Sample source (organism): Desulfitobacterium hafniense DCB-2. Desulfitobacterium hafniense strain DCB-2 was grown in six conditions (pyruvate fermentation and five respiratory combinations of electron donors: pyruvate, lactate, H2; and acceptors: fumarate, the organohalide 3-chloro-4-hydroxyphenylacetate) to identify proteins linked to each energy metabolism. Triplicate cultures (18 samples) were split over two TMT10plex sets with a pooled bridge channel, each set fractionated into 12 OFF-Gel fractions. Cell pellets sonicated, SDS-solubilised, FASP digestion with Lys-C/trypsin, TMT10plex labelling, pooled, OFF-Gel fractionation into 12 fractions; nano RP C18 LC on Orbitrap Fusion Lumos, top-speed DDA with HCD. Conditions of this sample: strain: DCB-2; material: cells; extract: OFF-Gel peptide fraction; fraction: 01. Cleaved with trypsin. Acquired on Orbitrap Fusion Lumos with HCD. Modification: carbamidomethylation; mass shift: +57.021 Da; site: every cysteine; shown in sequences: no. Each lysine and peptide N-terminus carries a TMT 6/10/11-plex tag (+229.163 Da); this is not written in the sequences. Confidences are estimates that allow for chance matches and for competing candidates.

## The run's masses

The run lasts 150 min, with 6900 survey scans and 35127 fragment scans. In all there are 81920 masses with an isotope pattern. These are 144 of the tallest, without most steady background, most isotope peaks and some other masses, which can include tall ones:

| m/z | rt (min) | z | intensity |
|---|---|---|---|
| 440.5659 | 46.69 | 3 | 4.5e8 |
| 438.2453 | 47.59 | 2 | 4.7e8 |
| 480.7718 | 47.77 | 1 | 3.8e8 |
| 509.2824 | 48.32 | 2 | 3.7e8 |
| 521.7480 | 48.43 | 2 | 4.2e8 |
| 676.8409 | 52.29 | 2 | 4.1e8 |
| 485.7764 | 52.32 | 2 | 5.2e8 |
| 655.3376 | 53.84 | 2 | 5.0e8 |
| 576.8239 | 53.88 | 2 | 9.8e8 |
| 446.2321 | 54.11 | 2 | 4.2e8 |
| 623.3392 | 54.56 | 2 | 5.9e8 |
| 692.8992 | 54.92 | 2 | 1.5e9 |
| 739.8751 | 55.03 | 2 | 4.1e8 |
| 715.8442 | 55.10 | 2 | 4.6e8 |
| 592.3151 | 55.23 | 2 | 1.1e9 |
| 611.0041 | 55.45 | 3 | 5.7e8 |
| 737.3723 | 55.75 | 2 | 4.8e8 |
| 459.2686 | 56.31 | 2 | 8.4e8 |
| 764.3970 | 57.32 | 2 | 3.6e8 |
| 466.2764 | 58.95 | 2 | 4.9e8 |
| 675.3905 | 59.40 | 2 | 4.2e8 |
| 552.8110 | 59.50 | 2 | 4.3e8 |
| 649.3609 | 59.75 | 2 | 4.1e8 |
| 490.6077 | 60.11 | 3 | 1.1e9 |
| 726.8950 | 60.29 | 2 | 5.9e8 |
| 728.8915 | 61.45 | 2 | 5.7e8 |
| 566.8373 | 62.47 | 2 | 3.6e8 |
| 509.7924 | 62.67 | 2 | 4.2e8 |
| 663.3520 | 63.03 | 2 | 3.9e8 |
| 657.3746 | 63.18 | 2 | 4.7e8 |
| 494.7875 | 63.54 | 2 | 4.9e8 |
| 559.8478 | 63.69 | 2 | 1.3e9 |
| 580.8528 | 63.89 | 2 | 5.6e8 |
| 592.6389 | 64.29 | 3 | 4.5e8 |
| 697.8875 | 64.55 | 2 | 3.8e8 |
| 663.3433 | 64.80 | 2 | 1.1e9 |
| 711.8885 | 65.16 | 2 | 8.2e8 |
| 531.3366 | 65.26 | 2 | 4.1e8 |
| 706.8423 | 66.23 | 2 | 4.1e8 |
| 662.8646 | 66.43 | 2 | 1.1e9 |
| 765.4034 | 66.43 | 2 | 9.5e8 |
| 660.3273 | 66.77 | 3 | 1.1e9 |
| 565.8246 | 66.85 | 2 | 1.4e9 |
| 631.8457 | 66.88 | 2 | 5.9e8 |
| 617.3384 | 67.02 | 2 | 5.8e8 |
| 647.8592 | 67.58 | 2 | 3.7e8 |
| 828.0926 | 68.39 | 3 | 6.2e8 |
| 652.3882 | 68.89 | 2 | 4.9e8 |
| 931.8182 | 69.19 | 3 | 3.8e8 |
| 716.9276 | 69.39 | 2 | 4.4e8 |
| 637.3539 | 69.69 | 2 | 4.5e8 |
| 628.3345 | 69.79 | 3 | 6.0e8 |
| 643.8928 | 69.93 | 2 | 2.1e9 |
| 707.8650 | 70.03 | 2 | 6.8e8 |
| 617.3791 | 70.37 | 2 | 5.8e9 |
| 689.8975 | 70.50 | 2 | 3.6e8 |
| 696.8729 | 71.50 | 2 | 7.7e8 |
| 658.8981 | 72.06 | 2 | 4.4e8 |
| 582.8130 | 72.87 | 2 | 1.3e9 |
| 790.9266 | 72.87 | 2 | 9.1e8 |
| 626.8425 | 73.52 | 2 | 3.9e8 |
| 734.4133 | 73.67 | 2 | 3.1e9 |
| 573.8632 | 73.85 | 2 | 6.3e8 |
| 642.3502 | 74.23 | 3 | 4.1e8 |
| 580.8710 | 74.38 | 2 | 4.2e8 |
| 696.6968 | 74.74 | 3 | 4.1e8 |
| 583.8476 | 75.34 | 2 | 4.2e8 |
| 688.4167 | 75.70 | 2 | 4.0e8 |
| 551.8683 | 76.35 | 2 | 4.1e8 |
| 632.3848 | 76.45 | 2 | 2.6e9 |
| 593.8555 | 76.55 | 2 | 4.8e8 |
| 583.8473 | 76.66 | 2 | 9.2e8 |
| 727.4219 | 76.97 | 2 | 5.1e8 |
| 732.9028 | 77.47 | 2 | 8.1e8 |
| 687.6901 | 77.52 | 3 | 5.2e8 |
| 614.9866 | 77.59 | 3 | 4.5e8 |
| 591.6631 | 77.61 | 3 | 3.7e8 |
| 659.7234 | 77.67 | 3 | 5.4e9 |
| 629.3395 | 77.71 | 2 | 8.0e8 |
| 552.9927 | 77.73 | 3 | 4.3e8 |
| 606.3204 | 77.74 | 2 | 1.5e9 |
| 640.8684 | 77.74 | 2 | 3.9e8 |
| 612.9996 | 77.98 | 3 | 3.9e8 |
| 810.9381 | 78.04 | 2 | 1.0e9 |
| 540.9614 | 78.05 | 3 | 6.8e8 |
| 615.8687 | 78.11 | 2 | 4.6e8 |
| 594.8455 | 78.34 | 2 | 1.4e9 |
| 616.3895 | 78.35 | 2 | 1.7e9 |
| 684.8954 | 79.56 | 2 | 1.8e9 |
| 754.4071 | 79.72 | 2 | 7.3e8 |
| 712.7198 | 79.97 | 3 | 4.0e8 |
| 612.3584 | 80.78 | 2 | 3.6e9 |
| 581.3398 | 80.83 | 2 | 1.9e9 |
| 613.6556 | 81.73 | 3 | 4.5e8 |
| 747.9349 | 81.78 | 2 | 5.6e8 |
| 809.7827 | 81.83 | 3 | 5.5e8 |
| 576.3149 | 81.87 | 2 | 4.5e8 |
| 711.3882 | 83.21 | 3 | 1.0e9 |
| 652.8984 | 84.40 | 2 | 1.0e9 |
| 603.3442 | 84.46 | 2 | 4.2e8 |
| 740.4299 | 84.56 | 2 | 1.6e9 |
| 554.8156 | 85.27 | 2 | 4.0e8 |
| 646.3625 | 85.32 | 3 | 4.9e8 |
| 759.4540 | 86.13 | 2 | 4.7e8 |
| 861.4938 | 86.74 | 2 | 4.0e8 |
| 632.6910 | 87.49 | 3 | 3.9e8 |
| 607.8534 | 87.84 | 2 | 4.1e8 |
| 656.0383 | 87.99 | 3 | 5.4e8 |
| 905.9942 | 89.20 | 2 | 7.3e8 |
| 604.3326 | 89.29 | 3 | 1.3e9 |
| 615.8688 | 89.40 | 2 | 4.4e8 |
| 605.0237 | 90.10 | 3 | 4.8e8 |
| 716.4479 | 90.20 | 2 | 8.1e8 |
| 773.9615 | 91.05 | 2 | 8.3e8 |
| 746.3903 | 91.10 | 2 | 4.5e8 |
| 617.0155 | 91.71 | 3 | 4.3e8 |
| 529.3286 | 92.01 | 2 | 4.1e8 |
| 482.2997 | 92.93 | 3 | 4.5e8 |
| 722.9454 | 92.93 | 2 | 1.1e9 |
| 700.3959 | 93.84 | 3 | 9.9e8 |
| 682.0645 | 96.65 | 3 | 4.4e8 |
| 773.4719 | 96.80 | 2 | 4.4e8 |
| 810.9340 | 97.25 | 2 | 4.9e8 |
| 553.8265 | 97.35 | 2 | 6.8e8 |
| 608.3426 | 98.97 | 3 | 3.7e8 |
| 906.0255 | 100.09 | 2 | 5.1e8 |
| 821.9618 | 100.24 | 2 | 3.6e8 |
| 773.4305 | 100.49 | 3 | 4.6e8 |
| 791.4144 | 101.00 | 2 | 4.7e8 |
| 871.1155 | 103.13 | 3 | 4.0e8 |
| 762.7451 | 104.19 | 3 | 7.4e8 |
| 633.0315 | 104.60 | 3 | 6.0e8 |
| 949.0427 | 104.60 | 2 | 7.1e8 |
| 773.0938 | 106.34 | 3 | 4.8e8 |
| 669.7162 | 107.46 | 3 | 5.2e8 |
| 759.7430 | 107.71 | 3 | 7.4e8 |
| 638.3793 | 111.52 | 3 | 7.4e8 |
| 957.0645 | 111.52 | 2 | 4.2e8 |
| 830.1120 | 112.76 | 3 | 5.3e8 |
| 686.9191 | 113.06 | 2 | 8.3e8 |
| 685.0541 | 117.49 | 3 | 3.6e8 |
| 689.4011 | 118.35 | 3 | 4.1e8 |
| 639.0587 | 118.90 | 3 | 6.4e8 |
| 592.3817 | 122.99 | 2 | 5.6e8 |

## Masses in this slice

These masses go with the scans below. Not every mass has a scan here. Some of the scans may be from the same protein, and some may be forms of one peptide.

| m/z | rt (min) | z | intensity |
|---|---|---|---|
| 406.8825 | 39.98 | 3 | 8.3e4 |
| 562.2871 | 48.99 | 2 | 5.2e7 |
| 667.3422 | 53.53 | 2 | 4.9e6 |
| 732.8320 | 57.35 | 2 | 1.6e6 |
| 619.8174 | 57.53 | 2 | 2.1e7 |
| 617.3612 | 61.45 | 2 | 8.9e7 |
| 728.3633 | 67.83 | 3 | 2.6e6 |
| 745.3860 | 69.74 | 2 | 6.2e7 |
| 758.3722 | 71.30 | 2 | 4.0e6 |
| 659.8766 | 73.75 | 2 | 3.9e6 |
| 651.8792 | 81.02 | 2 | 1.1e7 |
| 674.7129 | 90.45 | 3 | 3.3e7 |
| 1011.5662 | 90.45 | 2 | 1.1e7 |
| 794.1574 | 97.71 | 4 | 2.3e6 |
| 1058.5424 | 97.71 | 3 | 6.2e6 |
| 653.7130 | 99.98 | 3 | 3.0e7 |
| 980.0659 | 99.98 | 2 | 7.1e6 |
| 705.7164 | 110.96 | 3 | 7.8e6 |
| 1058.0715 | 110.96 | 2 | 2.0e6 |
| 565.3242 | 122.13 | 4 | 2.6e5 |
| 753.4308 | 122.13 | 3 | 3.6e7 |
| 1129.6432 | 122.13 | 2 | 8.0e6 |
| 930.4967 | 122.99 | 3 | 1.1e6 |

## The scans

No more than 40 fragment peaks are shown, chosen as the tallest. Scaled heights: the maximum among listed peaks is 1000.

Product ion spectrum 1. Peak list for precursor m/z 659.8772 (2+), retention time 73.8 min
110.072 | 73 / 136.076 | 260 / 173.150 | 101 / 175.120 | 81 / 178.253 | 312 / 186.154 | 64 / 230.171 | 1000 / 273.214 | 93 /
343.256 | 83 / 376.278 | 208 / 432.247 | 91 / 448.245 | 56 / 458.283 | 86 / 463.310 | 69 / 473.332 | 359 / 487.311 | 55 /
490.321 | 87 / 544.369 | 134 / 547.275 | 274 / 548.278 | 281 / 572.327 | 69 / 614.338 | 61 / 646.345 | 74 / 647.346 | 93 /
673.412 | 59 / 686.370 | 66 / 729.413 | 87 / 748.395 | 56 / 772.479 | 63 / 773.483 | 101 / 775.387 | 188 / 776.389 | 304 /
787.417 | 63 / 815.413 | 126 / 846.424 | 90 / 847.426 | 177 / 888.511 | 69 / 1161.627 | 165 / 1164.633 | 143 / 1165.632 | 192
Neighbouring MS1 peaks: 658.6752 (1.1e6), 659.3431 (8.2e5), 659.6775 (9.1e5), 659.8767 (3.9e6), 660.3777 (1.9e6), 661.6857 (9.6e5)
Potential peptides:
  W[Oxidation]DVEAPK (prob. 90%)
Source protein: nitrite reductase (cytochrome; ammonia-forming) (Dhaf_4234, B8FUH1)
Peaks accounted for: 230.171 is tag ion, 376.278 is y1+, 432.247 is b1+, 473.332 is y2+, 544.369 is y3+, 547.275 is b2+, 646.345 is b3+, 673.412 is y4+, 772.479 is y5+, 775.387 is b4+, 846.424 is b5+

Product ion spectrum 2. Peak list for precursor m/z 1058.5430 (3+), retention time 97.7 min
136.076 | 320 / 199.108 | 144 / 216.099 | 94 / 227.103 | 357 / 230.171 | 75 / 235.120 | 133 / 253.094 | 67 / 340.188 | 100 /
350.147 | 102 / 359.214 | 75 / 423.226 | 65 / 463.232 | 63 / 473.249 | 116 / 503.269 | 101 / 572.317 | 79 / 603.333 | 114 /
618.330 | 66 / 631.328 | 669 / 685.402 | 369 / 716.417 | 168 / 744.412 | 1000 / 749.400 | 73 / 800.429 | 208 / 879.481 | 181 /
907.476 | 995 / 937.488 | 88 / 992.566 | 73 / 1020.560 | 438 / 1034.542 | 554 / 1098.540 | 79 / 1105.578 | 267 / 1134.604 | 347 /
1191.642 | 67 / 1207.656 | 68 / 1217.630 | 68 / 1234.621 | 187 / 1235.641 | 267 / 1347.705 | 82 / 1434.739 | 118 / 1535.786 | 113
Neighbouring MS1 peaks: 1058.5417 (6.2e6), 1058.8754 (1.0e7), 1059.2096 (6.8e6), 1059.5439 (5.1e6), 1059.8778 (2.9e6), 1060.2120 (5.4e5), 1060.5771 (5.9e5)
Potential peptides:
  EGSQLYINTPEITSLEAPHDLVSQM[Oxidation]R (prob. 90%)
Source protein: UDP-N-acetylglucosamine 1-carboxyvinyltransferase (murA, B8FZ31)
Peaks accounted for: 136.076 is Y immonium, 199.108 is TP internal, 216.099 is SQ internal, 227.103 is PE internal, 230.171 is tag ion, 235.120 is PH internal, 253.094 is HD internal, 340.188 is PEI internal, 350.147 is PHD internal, 359.214 is b1+, 463.232 is PHDL internal, 473.249 is y4-CH4SO+, 503.269 is b3+, 572.317 is y5-CH4SO+, 603.333 is a4+, 631.328 is b4+, 685.402 is y6-CH4SO+, 716.417 is a5+, 744.412 is b5+, 749.400 is y6+, 800.429 is y7-CH4SO+, 879.481 is a6+, 907.476 is b6+, 937.488 is y8-CH4SO+, 992.566 is a7+, 1020.560 is b7+, 1034.542 is y9-CH4SO+, 1098.540 is y9+, 1105.578 is y10-CH4SO+, 1134.604 is b8+, 1207.656 is a9+, 1217.630 is b9-H2O+, 1234.621 is y11-CH4SO+, 1235.641 is b9+, 1347.705 is y12-CH4SO+, 1434.739 is y13-CH4SO+, 1535.786 is y14-CH4SO+

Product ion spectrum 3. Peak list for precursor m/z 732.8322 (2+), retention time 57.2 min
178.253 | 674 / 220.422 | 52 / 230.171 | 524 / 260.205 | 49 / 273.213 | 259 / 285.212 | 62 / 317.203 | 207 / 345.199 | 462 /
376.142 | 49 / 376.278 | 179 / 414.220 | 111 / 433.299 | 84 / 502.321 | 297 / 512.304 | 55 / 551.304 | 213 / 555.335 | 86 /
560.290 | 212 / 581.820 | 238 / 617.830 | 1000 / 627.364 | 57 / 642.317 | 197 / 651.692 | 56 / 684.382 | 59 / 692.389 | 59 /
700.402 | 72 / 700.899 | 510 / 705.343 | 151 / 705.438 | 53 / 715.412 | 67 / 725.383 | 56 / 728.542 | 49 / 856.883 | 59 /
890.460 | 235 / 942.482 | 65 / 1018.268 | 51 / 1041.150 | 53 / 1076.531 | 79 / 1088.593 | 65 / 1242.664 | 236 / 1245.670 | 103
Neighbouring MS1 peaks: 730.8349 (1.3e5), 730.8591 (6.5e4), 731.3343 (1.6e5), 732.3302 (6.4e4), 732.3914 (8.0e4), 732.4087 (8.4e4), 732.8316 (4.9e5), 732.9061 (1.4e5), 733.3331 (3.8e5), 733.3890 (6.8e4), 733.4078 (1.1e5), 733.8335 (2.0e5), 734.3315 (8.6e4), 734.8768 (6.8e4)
Potential peptides: unidentified

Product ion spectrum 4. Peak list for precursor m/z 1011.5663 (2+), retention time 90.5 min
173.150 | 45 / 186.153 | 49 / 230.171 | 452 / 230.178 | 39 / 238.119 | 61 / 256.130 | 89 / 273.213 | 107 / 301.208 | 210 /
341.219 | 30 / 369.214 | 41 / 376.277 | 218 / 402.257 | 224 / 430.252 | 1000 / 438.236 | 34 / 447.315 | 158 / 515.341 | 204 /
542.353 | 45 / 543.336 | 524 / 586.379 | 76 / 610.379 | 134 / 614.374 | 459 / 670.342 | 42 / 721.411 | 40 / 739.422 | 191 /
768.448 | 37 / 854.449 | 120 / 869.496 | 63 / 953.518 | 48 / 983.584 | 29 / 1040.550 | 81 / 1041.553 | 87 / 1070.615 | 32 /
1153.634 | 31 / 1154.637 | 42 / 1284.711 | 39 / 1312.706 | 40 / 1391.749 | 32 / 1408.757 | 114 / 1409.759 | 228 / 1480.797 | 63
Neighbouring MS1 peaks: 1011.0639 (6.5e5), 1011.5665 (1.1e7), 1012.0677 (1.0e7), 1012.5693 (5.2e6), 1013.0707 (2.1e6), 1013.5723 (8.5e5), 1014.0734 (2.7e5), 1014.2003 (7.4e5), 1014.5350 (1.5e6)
Potential peptides:
  AEIAPGTLSVDEYAK (prob. 99%)
Source protein: nitrite reductase (cytochrome; ammonia-forming) (Dhaf_4234, B8FUH1)
Peaks accounted for: 230.171 is tag ion, 238.119 is PGT-H2O internal, 256.130 is PGT internal, 273.213 is a1+, 301.208 is b1+, 369.214 is PGTL internal, 376.277 is y1+, 402.257 is a2+, 430.252 is b2+, 447.315 is y2+, 515.341 is a3+, 543.336 is b3+, 586.379 is a4+, 610.379 is y3+, 614.374 is b4+, 721.411 is y4-H2O+, 739.422 is y4+, 768.448 is b6+, 854.449 is y5+, 869.496 is b7+, 953.518 is y6+, 1040.550 is y7+, 1041.553 is y7+ M+1, 1153.634 is y8+, 1154.637 is y8+ M+1, 1408.757 is y11+

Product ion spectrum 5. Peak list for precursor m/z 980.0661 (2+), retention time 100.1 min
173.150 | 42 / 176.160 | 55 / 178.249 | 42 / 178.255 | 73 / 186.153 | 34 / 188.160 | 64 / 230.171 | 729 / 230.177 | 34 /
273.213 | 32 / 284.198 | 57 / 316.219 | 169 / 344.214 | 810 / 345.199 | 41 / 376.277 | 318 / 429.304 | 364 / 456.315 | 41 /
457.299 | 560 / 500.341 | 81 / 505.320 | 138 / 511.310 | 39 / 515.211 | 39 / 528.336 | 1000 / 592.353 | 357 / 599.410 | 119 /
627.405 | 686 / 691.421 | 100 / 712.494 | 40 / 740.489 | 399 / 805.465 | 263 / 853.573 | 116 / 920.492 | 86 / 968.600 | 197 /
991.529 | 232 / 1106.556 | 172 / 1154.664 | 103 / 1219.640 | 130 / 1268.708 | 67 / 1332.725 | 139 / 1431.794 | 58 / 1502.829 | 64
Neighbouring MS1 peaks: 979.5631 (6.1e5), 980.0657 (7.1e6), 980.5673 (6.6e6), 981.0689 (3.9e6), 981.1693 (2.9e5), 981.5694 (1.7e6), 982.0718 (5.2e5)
Potential peptides:
  NIAVLIDADNVSEK (prob. 99%)
Source protein: HTH OST-type domain-containing protein (Dhaf_2652, B8FW66)
Peaks accounted for: 230.171 is tag ion, 284.198 is IAV internal, 316.219 is a1+, 344.214 is b1+, 376.277 is y1+, 429.304 is a2+, 457.299 is b2+, 500.341 is a3+, 505.320 is y2+, 511.310 is b3-NH3+, 528.336 is b3+, 592.353 is y3+, 599.410 is a4+, 627.405 is b4+, 691.421 is y4+, 712.494 is a5+, 740.489 is b5+, 805.465 is y5+, 853.573 is b6+, 920.492 is y6+, 968.600 is b7+, 991.529 is y7+, 1106.556 is y8+, 1154.664 is b9+, 1219.640 is y9+, 1268.708 is b10+, 1332.725 is y10+, 1431.794 is y11+, 1502.829 is y12+

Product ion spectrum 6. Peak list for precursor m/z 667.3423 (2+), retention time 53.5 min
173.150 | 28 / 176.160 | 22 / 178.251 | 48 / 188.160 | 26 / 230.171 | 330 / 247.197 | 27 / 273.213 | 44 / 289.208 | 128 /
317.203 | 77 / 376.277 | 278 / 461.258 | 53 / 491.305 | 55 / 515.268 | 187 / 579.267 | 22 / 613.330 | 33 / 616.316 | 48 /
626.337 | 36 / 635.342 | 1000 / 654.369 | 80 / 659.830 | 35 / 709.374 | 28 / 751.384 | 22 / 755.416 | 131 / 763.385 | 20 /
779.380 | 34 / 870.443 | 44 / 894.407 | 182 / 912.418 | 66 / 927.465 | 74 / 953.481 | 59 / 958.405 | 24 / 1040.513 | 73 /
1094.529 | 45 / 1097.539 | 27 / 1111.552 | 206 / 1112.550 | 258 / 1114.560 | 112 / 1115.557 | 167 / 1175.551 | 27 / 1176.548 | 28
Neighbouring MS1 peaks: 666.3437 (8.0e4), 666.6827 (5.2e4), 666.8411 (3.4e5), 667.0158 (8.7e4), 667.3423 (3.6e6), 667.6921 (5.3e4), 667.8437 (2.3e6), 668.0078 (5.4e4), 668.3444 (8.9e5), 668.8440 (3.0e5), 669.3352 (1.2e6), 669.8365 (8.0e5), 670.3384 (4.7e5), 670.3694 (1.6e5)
Potential peptides:
  SM[Oxidation]DTYDK (prob. 99%)
Source protein: Prevent-host-death family protein (Dhaf_4491, B8FWJ4)
Peaks accounted for: 230.171 is tag ion, 289.208 is a1+, 317.203 is b1+, 376.277 is y1+, 491.305 is y2+, 515.268 is b3-CH4SO+, 579.267 is b3+, 616.316 is b4-CH4SO+, 635.342 is precursor-CH4SO++, 654.369 is y3+, 755.416 is y4+, 779.380 is b5-CH4SO+, 870.443 is y5+, 894.407 is b6-CH4SO+, 953.481 is y6-CH4SO+, 958.405 is b6+

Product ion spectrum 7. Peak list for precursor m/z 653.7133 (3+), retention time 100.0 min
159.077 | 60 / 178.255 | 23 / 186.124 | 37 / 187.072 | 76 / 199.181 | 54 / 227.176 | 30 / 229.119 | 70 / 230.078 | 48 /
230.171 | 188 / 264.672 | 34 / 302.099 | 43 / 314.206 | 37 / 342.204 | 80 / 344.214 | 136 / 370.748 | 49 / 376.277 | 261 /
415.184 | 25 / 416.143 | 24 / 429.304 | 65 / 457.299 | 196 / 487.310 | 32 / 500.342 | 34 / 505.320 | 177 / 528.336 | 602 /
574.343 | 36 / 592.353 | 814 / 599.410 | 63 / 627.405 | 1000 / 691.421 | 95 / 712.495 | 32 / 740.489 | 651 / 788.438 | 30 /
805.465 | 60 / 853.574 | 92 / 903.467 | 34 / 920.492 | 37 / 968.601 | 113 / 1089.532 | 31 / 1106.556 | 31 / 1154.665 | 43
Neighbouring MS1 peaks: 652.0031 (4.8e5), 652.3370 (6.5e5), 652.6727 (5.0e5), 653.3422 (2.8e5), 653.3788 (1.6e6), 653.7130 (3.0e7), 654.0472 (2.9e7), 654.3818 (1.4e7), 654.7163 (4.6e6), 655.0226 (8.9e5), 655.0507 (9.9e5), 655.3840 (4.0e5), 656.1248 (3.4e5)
The same neutral mass as scan 5, in a different charge state and at about the same time. Shared peaks include that scan's b9+, y1+, y2+, y3+, y4+, y5+, y6+ and y8+.
Potential peptides:
  NIAVLIDADNVSEK (prob. 99%)
Source protein: HTH OST-type domain-containing protein (Dhaf_2652, B8FW66)
Peaks accounted for: 159.077 is DA-CO internal, 187.072 is DA internal, 199.181 is LI-CO internal, 227.176 is LI internal, 229.119 is ID internal, 230.078 is DN internal, 230.171 is tag ion, 302.099 is DAD internal, 342.204 is LID internal, 344.214 is b1+, 376.277 is y1+, 415.184 is IDAD internal, 416.143 is DADN internal, 429.304 is a2+, 457.299 is b2+, 487.310 is y2-H2O+, 500.342 is a3+, 505.320 is y2+, 528.336 is b3+, 574.343 is y3-H2O+, 592.353 is y3+, 599.410 is a4+, 627.405 is b4+, 691.421 is y4+, 712.495 is a5+, 740.489 is b5+, 788.438 is y5-NH3+, 805.465 is y5+, 853.574 is b6+, 903.467 is y6-NH3+, 920.492 is y6+, 968.601 is b7+, 1089.532 is y8-NH3+, 1106.556 is y8+, 1154.665 is b9+

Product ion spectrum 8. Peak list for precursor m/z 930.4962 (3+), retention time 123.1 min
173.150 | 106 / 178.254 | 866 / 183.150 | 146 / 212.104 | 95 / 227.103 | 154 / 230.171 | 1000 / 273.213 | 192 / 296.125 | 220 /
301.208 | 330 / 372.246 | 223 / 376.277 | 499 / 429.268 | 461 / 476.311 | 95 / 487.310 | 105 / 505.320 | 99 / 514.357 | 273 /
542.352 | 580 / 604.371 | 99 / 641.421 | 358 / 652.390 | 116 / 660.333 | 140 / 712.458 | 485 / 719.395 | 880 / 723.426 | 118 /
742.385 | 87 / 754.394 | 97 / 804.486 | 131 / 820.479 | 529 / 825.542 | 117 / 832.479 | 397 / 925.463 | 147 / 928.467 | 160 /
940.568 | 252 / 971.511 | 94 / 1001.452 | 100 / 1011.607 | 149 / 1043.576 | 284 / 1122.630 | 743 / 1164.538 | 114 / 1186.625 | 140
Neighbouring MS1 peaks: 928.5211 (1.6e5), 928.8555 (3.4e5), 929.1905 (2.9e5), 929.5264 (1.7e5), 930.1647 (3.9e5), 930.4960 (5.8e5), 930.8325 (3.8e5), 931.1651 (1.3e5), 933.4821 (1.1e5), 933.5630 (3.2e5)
Potential peptides: no reliable match

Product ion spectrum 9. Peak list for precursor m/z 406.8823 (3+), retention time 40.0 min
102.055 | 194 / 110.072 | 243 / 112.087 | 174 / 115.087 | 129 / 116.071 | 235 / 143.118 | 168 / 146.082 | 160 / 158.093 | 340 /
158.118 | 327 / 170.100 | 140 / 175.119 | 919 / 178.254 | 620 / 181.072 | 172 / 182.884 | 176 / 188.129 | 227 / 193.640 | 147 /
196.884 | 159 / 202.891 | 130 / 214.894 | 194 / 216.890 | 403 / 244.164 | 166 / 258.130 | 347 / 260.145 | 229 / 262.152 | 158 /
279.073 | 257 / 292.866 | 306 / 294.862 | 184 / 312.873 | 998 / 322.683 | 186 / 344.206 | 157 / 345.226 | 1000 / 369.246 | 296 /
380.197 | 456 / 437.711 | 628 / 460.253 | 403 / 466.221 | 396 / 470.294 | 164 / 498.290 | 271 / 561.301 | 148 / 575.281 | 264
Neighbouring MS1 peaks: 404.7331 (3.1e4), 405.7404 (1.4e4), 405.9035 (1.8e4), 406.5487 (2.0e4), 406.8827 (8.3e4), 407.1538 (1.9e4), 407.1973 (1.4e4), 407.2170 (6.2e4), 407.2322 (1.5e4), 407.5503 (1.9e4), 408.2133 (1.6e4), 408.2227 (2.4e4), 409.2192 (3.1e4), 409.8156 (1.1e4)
Potential peptides:
  REEDDGIR (prob. 99%)
Source protein: UDP-N-acetylglucosamine 1-carboxyvinyltransferase (murA, B8FZ31)
Peaks accounted for: 102.055 is E immonium, 112.087 is R-NH3 immonium, 158.093 is y1-NH3+, 175.119 is y1+, 193.640 is b1++, 322.683 is b3++, 345.226 is y3+, 380.197 is b4++, 437.711 is b5++, 460.253 is y4+, 466.221 is b6++, 498.290 is b2-NH3+, 575.281 is y5+

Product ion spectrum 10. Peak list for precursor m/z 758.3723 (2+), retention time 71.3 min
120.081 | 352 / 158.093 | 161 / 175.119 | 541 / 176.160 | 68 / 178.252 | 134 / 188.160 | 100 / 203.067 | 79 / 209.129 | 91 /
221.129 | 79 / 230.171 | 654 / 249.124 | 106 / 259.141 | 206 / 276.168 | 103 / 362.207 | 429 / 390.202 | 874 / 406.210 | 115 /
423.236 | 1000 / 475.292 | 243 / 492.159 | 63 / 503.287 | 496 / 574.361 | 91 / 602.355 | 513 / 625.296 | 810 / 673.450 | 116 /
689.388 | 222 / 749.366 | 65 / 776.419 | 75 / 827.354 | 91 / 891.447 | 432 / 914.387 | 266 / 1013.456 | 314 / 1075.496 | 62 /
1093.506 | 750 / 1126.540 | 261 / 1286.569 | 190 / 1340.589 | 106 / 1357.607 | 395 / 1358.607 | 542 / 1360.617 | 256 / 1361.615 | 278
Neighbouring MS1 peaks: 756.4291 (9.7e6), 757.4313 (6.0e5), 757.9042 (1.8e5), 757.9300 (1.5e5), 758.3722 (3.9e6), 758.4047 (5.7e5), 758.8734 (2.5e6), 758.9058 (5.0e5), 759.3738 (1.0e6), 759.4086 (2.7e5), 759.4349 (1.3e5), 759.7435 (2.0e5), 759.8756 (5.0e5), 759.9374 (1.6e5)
Potential peptides:
  CIVSSDSDFTR (prob. 99%)
Source protein: HTH OST-type domain-containing protein (Dhaf_2652, B8FW66)
Peaks accounted for: 120.081 is F immonium, 158.093 is y1-NH3+, 175.119 is y1+, 203.067 is SD internal, 221.129 is FT-CO internal, 230.171 is tag ion, 249.124 is FT internal, 259.141 is y2-NH3+, 276.168 is y2+, 362.207 is a1+, 390.202 is b1+, 406.210 is y3-NH3+, 423.236 is y3+, 475.292 is a2+, 503.287 is b2+, 574.361 is a3+, 602.355 is b3+, 625.296 is y5+, 689.388 is b4+, 749.366 is precursor-H2O++, 776.419 is b5+, 827.354 is y7+, 891.447 is b6+, 914.387 is y8+, 1013.456 is y9+, 1075.496 is b8-H2O+, 1093.506 is b8+, 1126.540 is y10+

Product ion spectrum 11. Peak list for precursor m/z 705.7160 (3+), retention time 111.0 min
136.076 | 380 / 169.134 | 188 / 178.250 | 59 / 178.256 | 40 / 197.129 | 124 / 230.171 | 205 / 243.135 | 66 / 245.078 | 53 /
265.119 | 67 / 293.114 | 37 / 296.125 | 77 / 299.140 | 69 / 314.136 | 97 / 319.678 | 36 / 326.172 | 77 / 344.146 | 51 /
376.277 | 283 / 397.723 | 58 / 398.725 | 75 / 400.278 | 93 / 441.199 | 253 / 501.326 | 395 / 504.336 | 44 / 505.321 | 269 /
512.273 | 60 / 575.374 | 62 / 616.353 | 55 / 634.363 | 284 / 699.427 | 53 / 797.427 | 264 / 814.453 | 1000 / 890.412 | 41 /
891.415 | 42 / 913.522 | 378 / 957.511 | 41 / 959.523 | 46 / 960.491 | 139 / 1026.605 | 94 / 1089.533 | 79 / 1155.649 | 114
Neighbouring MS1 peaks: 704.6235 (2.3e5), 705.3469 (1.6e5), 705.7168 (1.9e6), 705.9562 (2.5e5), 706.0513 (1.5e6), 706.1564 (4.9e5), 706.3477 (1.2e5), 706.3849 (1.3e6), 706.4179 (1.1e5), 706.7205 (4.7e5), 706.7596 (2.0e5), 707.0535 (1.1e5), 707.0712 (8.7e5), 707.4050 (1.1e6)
Potential peptides:
  GLTPTDVLEYYEEK (prob. 99%)
Source protein: nitrite reductase (cytochrome; ammonia-forming) (Dhaf_4234, B8FUH1)
Peaks accounted for: 136.076 is Y immonium, 230.171 is tag ion, 243.135 is LE internal, 265.119 is EY-CO internal, 293.114 is EY internal, 296.125 is PTD-H2O internal, 314.136 is PTD internal, 376.277 is y1+, 400.278 is b2+, 501.326 is b3+, 505.321 is y2+, 616.353 is y3-H2O+, 634.363 is y3+, 699.427 is b5+, 797.427 is y4+, 814.453 is b6+, 913.522 is b7+, 960.491 is y5+, 1026.605 is b8+, 1089.533 is y6+, 1155.649 is b9+

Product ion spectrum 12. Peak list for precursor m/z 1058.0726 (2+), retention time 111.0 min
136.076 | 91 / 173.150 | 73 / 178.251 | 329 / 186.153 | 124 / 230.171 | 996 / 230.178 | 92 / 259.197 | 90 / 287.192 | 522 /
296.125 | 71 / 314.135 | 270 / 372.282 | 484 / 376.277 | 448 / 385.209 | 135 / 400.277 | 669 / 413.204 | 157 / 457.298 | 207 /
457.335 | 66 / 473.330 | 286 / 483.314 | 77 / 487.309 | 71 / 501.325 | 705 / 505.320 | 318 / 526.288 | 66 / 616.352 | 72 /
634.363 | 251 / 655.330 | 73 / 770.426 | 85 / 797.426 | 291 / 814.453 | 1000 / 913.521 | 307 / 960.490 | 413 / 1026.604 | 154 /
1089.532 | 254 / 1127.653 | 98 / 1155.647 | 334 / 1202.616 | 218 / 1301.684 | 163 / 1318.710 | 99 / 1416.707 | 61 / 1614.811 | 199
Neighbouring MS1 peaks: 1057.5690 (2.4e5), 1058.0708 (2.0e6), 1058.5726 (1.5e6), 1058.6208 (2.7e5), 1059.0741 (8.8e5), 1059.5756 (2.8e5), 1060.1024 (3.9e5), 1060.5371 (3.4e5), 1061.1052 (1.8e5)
The same neutral mass as scan 11, in a different charge state and at about the same time. Shared peaks include that scan's b8+, b9+, y1+, y2+, y3+, y4+, y5+ and y6+.
Potential peptides:
  GLTPTDVLEYYEEK (prob. 99%)
Source protein: nitrite reductase (cytochrome; ammonia-forming) (Dhaf_4234, B8FUH1)
Peaks accounted for: 136.076 is Y immonium, 230.171 is tag ion, 259.197 is a1+, 287.192 is b1+, 296.125 is PTD-H2O internal, 314.135 is PTD internal, 372.282 is a2+, 376.277 is y1+, 400.277 is b2+, 413.204 is PTDV internal, 473.330 is a3+, 483.314 is b3-H2O+, 487.309 is y2-H2O+, 501.325 is b3+, 505.320 is y2+, 526.288 is PTDVL internal, 616.352 is y3-H2O+, 634.363 is y3+, 655.330 is PTDVLE internal, 797.426 is y4+, 814.453 is b6+, 913.521 is b7+, 960.490 is y5+, 1026.604 is b8+, 1089.532 is y6+, 1127.653 is a9+, 1155.647 is b9+, 1202.616 is y7+, 1301.684 is y8+, 1318.710 is b10+, 1416.707 is y9+, 1614.811 is y11+

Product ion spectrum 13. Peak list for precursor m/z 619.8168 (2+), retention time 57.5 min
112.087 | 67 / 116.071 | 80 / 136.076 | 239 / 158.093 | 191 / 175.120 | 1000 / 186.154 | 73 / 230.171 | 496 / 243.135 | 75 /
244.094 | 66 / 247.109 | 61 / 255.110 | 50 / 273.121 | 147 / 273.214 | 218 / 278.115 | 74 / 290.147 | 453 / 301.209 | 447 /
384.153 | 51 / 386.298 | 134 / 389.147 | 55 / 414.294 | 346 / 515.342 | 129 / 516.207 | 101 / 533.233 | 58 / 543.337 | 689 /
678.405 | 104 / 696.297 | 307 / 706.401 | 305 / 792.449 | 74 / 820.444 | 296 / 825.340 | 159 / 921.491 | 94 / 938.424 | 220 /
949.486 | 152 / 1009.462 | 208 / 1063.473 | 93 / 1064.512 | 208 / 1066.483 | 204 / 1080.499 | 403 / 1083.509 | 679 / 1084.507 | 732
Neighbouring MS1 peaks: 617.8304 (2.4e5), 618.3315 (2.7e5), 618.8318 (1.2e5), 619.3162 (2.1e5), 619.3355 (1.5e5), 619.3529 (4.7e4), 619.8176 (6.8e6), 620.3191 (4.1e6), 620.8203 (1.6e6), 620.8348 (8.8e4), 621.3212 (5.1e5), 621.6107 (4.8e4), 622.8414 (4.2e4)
Potential peptides:
  AIEYNEDR (prob. 99%)
Source protein: nitrite reductase (cytochrome; ammonia-forming) (Dhaf_4234, B8FUH1)
Peaks accounted for: 112.087 is R-NH3 immonium, 136.076 is Y immonium, 158.093 is y1-NH3+, 175.120 is y1+, 230.171 is tag ion, 243.135 is IE internal, 244.094 is NE internal, 273.121 is y2-NH3+, 273.214 is a1+, 278.115 is YN internal, 290.147 is y2+, 301.209 is b1+, 386.298 is a2+, 414.294 is b2+, 515.342 is a3+, 516.207 is y4-NH3+, 533.233 is y4+, 543.337 is b3+, 678.405 is a4+, 696.297 is y5+, 706.401 is b4+, 792.449 is a5+, 820.444 is b5+, 825.340 is y6+, 921.491 is a6+, 938.424 is y7+, 949.486 is b6+, 1064.512 is b7+

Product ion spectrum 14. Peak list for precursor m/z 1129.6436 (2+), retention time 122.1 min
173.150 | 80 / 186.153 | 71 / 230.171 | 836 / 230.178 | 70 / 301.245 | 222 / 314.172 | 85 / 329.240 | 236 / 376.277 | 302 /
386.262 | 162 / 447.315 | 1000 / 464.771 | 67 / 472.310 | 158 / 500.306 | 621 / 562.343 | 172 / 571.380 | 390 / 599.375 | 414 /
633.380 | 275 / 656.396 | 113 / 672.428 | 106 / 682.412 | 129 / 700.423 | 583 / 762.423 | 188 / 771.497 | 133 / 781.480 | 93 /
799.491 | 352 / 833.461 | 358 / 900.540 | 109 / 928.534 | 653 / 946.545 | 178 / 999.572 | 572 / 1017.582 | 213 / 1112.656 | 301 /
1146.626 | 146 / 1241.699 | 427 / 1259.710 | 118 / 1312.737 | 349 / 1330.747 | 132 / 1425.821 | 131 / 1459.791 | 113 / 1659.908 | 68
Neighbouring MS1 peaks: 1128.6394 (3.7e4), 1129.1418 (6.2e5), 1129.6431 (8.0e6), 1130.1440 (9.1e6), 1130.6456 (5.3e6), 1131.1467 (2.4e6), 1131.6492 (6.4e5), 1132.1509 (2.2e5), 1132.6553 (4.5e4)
Potential peptides:
  VGNVTVEALEAIAEADAK (prob. 99%)
Source protein: nitrite reductase (cytochrome; ammonia-forming) (Dhaf_4234, B8FUH1)
Peaks accounted for: 230.171 is tag ion, 301.245 is a1+, 314.172 is EAL internal, 329.240 is b1+, 376.277 is y1+, 386.262 is b2+, 447.315 is y2+, 472.310 is a3+, 500.306 is b3+, 562.343 is y3+, 571.380 is a4+, 599.375 is b4+, 633.380 is y4+, 672.428 is a5+, 682.412 is b5-H2O+, 700.423 is b5+, 762.423 is y5+, 771.497 is a6+, 781.480 is b6-H2O+, 799.491 is b6+, 833.461 is y6+, 900.540 is a7+, 928.534 is b7+, 946.545 is y7+, 999.572 is b8+, 1017.582 is y8+, 1112.656 is b9+, 1146.626 is y9+, 1241.699 is b10+, 1259.710 is y10+, 1312.737 is b11+, 1330.747 is y11+, 1425.821 is b12+, 1459.791 is y12+, 1659.908 is y14+

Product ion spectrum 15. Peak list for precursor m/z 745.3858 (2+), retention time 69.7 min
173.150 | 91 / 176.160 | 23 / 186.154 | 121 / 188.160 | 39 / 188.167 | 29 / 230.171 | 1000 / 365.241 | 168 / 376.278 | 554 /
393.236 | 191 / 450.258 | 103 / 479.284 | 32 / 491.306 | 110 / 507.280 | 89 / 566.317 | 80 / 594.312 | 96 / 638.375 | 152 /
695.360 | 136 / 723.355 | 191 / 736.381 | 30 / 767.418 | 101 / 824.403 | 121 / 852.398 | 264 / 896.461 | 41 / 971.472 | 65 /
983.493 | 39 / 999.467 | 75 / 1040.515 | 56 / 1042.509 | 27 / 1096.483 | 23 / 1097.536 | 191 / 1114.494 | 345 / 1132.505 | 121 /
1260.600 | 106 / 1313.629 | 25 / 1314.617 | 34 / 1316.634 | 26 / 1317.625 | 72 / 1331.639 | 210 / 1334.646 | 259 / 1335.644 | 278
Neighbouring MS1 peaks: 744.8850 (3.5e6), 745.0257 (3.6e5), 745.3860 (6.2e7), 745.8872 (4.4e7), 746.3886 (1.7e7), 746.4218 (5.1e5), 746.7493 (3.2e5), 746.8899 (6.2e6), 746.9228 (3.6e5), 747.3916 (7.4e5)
Potential peptides:
  YGGSEEFDK (prob. 99%)
Source protein: nitrite reductase (cytochrome; ammonia-forming) (Dhaf_4234, B8FUH1)
Peaks accounted for: 230.171 is tag ion, 365.241 is a1+, 376.278 is y1+, 393.236 is b1+, 450.258 is b2+, 479.284 is a3+, 491.306 is y2+, 507.280 is b3+, 566.317 is a4+, 594.312 is b4+, 638.375 is y3+, 695.360 is a5+, 723.355 is b5+, 736.381 is precursor-H2O++, 767.418 is y4+, 824.403 is a6+, 852.398 is b6+, 896.461 is y5+, 971.472 is a7+, 983.493 is y6+, 999.467 is b7+, 1040.515 is y7+, 1096.483 is b8-H2O+, 1097.536 is y8+, 1114.494 is b8+

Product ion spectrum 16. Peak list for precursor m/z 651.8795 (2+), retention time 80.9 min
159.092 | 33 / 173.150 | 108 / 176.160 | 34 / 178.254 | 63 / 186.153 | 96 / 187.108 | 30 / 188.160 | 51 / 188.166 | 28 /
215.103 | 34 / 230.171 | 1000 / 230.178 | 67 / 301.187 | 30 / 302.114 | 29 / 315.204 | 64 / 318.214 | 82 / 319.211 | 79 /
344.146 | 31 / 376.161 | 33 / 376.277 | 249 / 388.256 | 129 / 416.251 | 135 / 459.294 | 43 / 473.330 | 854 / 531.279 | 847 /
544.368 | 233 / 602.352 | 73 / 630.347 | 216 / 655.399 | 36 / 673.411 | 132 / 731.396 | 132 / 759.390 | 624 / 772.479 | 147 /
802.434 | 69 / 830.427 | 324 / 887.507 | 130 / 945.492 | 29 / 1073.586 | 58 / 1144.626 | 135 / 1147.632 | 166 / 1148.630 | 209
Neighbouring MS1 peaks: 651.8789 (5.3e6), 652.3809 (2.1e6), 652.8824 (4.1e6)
Against scan 1, this peptide measures about 16.00 Da lighter. Recurring here: scan 1's y1+, y2+, y3+, y4+ and y5+. Shifted by that mass: scan 1's b1+ to 416.251, b2+ to 531.279, b3+ to 630.347, b4+ to 759.390, b5+ to 830.427.
Potential peptides:
  WDVEAPK (prob. 99%)
Source protein: nitrite reductase (cytochrome; ammonia-forming) (Dhaf_4234, B8FUH1)
Peaks accounted for: 159.092 is W immonium, 187.108 is DV-CO internal, 215.103 is DV internal, 230.171 is tag ion, 344.146 is DVE internal, 376.277 is y1+, 388.256 is a1+, 416.251 is b1+, 473.330 is y2+, 531.279 is b2+, 544.368 is y3+, 602.352 is a3+, 630.347 is b3+, 655.399 is y4-H2O+, 673.411 is y4+, 731.396 is a4+, 759.390 is b4+, 772.479 is y5+, 802.434 is a5+, 830.427 is b5+, 887.507 is y6+

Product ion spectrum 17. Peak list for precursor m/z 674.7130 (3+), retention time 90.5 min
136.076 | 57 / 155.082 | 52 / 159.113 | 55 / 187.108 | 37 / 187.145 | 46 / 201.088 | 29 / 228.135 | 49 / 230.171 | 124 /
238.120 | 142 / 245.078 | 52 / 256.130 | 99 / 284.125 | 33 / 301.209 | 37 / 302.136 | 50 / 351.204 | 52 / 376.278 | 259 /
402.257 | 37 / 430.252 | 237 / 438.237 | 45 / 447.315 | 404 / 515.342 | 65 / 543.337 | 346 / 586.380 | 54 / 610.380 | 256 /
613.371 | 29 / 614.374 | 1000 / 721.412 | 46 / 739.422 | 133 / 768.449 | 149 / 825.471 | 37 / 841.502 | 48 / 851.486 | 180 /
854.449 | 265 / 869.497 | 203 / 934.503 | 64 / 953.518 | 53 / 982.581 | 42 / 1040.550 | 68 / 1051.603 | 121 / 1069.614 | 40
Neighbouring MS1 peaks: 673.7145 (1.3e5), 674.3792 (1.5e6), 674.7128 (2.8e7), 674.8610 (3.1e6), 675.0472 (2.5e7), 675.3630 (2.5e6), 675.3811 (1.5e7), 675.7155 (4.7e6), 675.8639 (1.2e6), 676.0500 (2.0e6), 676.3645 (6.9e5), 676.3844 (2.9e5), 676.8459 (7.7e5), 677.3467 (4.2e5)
The same neutral mass as scan 4, at another charge and at about the same time. Recurring here: scan 4's b7+, y1+, y2+, y3+, y4+, y5+, y6+ and y7+.
Potential peptides:
  AEIAPGTLSVDEYAK (prob. 99%)
Source protein: nitrite reductase (cytochrome; ammonia-forming) (Dhaf_4234, B8FUH1)
Peaks accounted for: 136.076 is Y immonium, 155.082 is PG internal, 159.113 is SV-CO internal, 187.108 is SV internal, 230.171 is tag ion, 238.120 is PGT-H2O internal, 245.078 is DE internal, 256.130 is PGT internal, 284.125 is SVD-H2O internal, 301.209 is b1+, 302.136 is SVD internal, 376.278 is y1+, 402.257 is a2+, 430.252 is b2+, 447.315 is y2+, 515.342 is a3+, 543.337 is b3+, 586.380 is a4+, 610.380 is y3+, 614.374 is b4+, 721.412 is y4-H2O+, 739.422 is y4+, 768.449 is b6+, 841.502 is a7+, 851.486 is b7-H2O+, 854.449 is y5+, 869.497 is b7+, 953.518 is y6+, 982.581 is b8+, 1040.550 is y7+, 1051.603 is b9-H2O+, 1069.614 is b9+

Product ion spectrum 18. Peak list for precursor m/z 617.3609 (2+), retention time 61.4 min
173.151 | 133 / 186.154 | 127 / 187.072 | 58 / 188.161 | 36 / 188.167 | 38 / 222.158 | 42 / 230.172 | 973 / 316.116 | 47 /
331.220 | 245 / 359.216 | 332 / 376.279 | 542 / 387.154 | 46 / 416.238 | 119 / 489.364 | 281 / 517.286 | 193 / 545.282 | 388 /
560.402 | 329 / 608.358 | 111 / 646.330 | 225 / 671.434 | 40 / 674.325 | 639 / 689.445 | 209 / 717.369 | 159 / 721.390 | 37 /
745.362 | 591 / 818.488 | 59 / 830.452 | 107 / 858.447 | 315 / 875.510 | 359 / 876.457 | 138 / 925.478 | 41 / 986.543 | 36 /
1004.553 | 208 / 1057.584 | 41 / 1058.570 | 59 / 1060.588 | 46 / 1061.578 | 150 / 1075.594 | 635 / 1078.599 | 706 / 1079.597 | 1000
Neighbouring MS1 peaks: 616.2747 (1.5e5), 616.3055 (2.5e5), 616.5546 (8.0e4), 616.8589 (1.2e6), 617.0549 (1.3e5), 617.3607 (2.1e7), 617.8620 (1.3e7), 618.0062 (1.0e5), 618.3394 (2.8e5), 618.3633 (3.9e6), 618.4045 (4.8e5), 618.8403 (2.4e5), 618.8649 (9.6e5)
Potential peptides:
  EGEEALK (prob. 99%)
Source protein: nitrite reductase (cytochrome; ammonia-forming) (Dhaf_4234, B8FUH1)
Peaks accounted for: 187.072 is GE internal, 230.172 is tag ion, 316.116 is GEE internal, 331.220 is a1+, 359.216 is b1+, 376.279 is y1+, 387.154 is GEEA internal, 416.238 is b2+, 489.364 is y2+, 517.286 is a3+, 545.282 is b3+, 560.402 is y3+, 608.358 is precursor-H2O++, 646.330 is a4+, 671.434 is y4-H2O+, 674.325 is b4+, 689.445 is y4+, 717.369 is a5+, 745.362 is b5+, 818.488 is y5+, 830.452 is a6+, 858.447 is b6+, 875.510 is y6+

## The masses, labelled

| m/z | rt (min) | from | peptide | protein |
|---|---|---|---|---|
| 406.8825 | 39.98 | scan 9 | REEDDGIR | murA |
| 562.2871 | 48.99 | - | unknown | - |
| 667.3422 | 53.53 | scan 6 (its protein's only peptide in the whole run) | SM[Oxidation]DTYDK | Prevent-host-death family protein (B8FWJ4) (rests on one peptide) |
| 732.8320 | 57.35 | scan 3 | unknown | - |
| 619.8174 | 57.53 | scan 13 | AIEYNEDR | nitrite reductase (cytochrome; ammonia-forming) (B8FUH1) |
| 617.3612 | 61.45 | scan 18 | EGEEALK | nitrite reductase (cytochrome; ammonia-forming) (B8FUH1) |
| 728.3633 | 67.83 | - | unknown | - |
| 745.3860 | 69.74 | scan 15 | YGGSEEFDK | nitrite reductase (cytochrome; ammonia-forming) (B8FUH1) |
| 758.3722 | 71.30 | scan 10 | CIVSSDSDFTR | HTH OST-type domain-containing protein (B8FW66) |
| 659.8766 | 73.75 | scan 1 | W[Oxidation]DVEAPK | nitrite reductase (cytochrome; ammonia-forming) (B8FUH1) |
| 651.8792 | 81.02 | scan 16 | WDVEAPK | nitrite reductase (cytochrome; ammonia-forming) (B8FUH1) |
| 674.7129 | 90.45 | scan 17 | AEIAPGTLSVDEYAK | nitrite reductase (cytochrome; ammonia-forming) (B8FUH1) |
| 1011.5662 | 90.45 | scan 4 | AEIAPGTLSVDEYAK | nitrite reductase (cytochrome; ammonia-forming) (B8FUH1) |
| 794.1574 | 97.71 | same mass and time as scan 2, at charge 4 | EGSQLYINTPEITSLEAPHDLVSQM[Oxidation]R | murA |
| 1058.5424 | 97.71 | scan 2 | EGSQLYINTPEITSLEAPHDLVSQM[Oxidation]R | murA |
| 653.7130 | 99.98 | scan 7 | NIAVLIDADNVSEK | HTH OST-type domain-containing protein (B8FW66) |
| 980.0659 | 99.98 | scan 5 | NIAVLIDADNVSEK | HTH OST-type domain-containing protein (B8FW66) |
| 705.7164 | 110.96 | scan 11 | GLTPTDVLEYYEEK | nitrite reductase (cytochrome; ammonia-forming) (B8FUH1) |
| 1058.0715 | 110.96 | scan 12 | GLTPTDVLEYYEEK | nitrite reductase (cytochrome; ammonia-forming) (B8FUH1) |
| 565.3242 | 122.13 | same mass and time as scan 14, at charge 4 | VGNVTVEALEAIAEADAK | nitrite reductase (cytochrome; ammonia-forming) (B8FUH1) |
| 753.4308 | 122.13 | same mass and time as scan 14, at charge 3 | VGNVTVEALEAIAEADAK | nitrite reductase (cytochrome; ammonia-forming) (B8FUH1) |
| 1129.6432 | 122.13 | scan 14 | VGNVTVEALEAIAEADAK | nitrite reductase (cytochrome; ammonia-forming) (B8FUH1) |
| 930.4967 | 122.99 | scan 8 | unknown | - |

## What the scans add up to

- Scans 1, 4, 11, 12, 13, 14, 15, 16, 17 and 18: 7 peptides of nitrite reductase (cytochrome; ammonia-forming) (Dhaf_4234, B8FUH1). These scans cover residues 22-36, 58-66, 83-90, 215-228, 302-308, 325-342 and 410-416 of its 434 residues.
- Scans 2 and 9: 2 peptides of UDP-N-acetylglucosamine 1-carboxyvinyltransferase (murA, B8FZ31). These scans cover residues 67-92 and 274-281 of its 416 residues.
- Scans 5, 7 and 10: 2 peptides of HTH OST-type domain-containing protein (Dhaf_2652, B8FW66). These scans cover residues 6-19 and 96-106 of its 253 residues.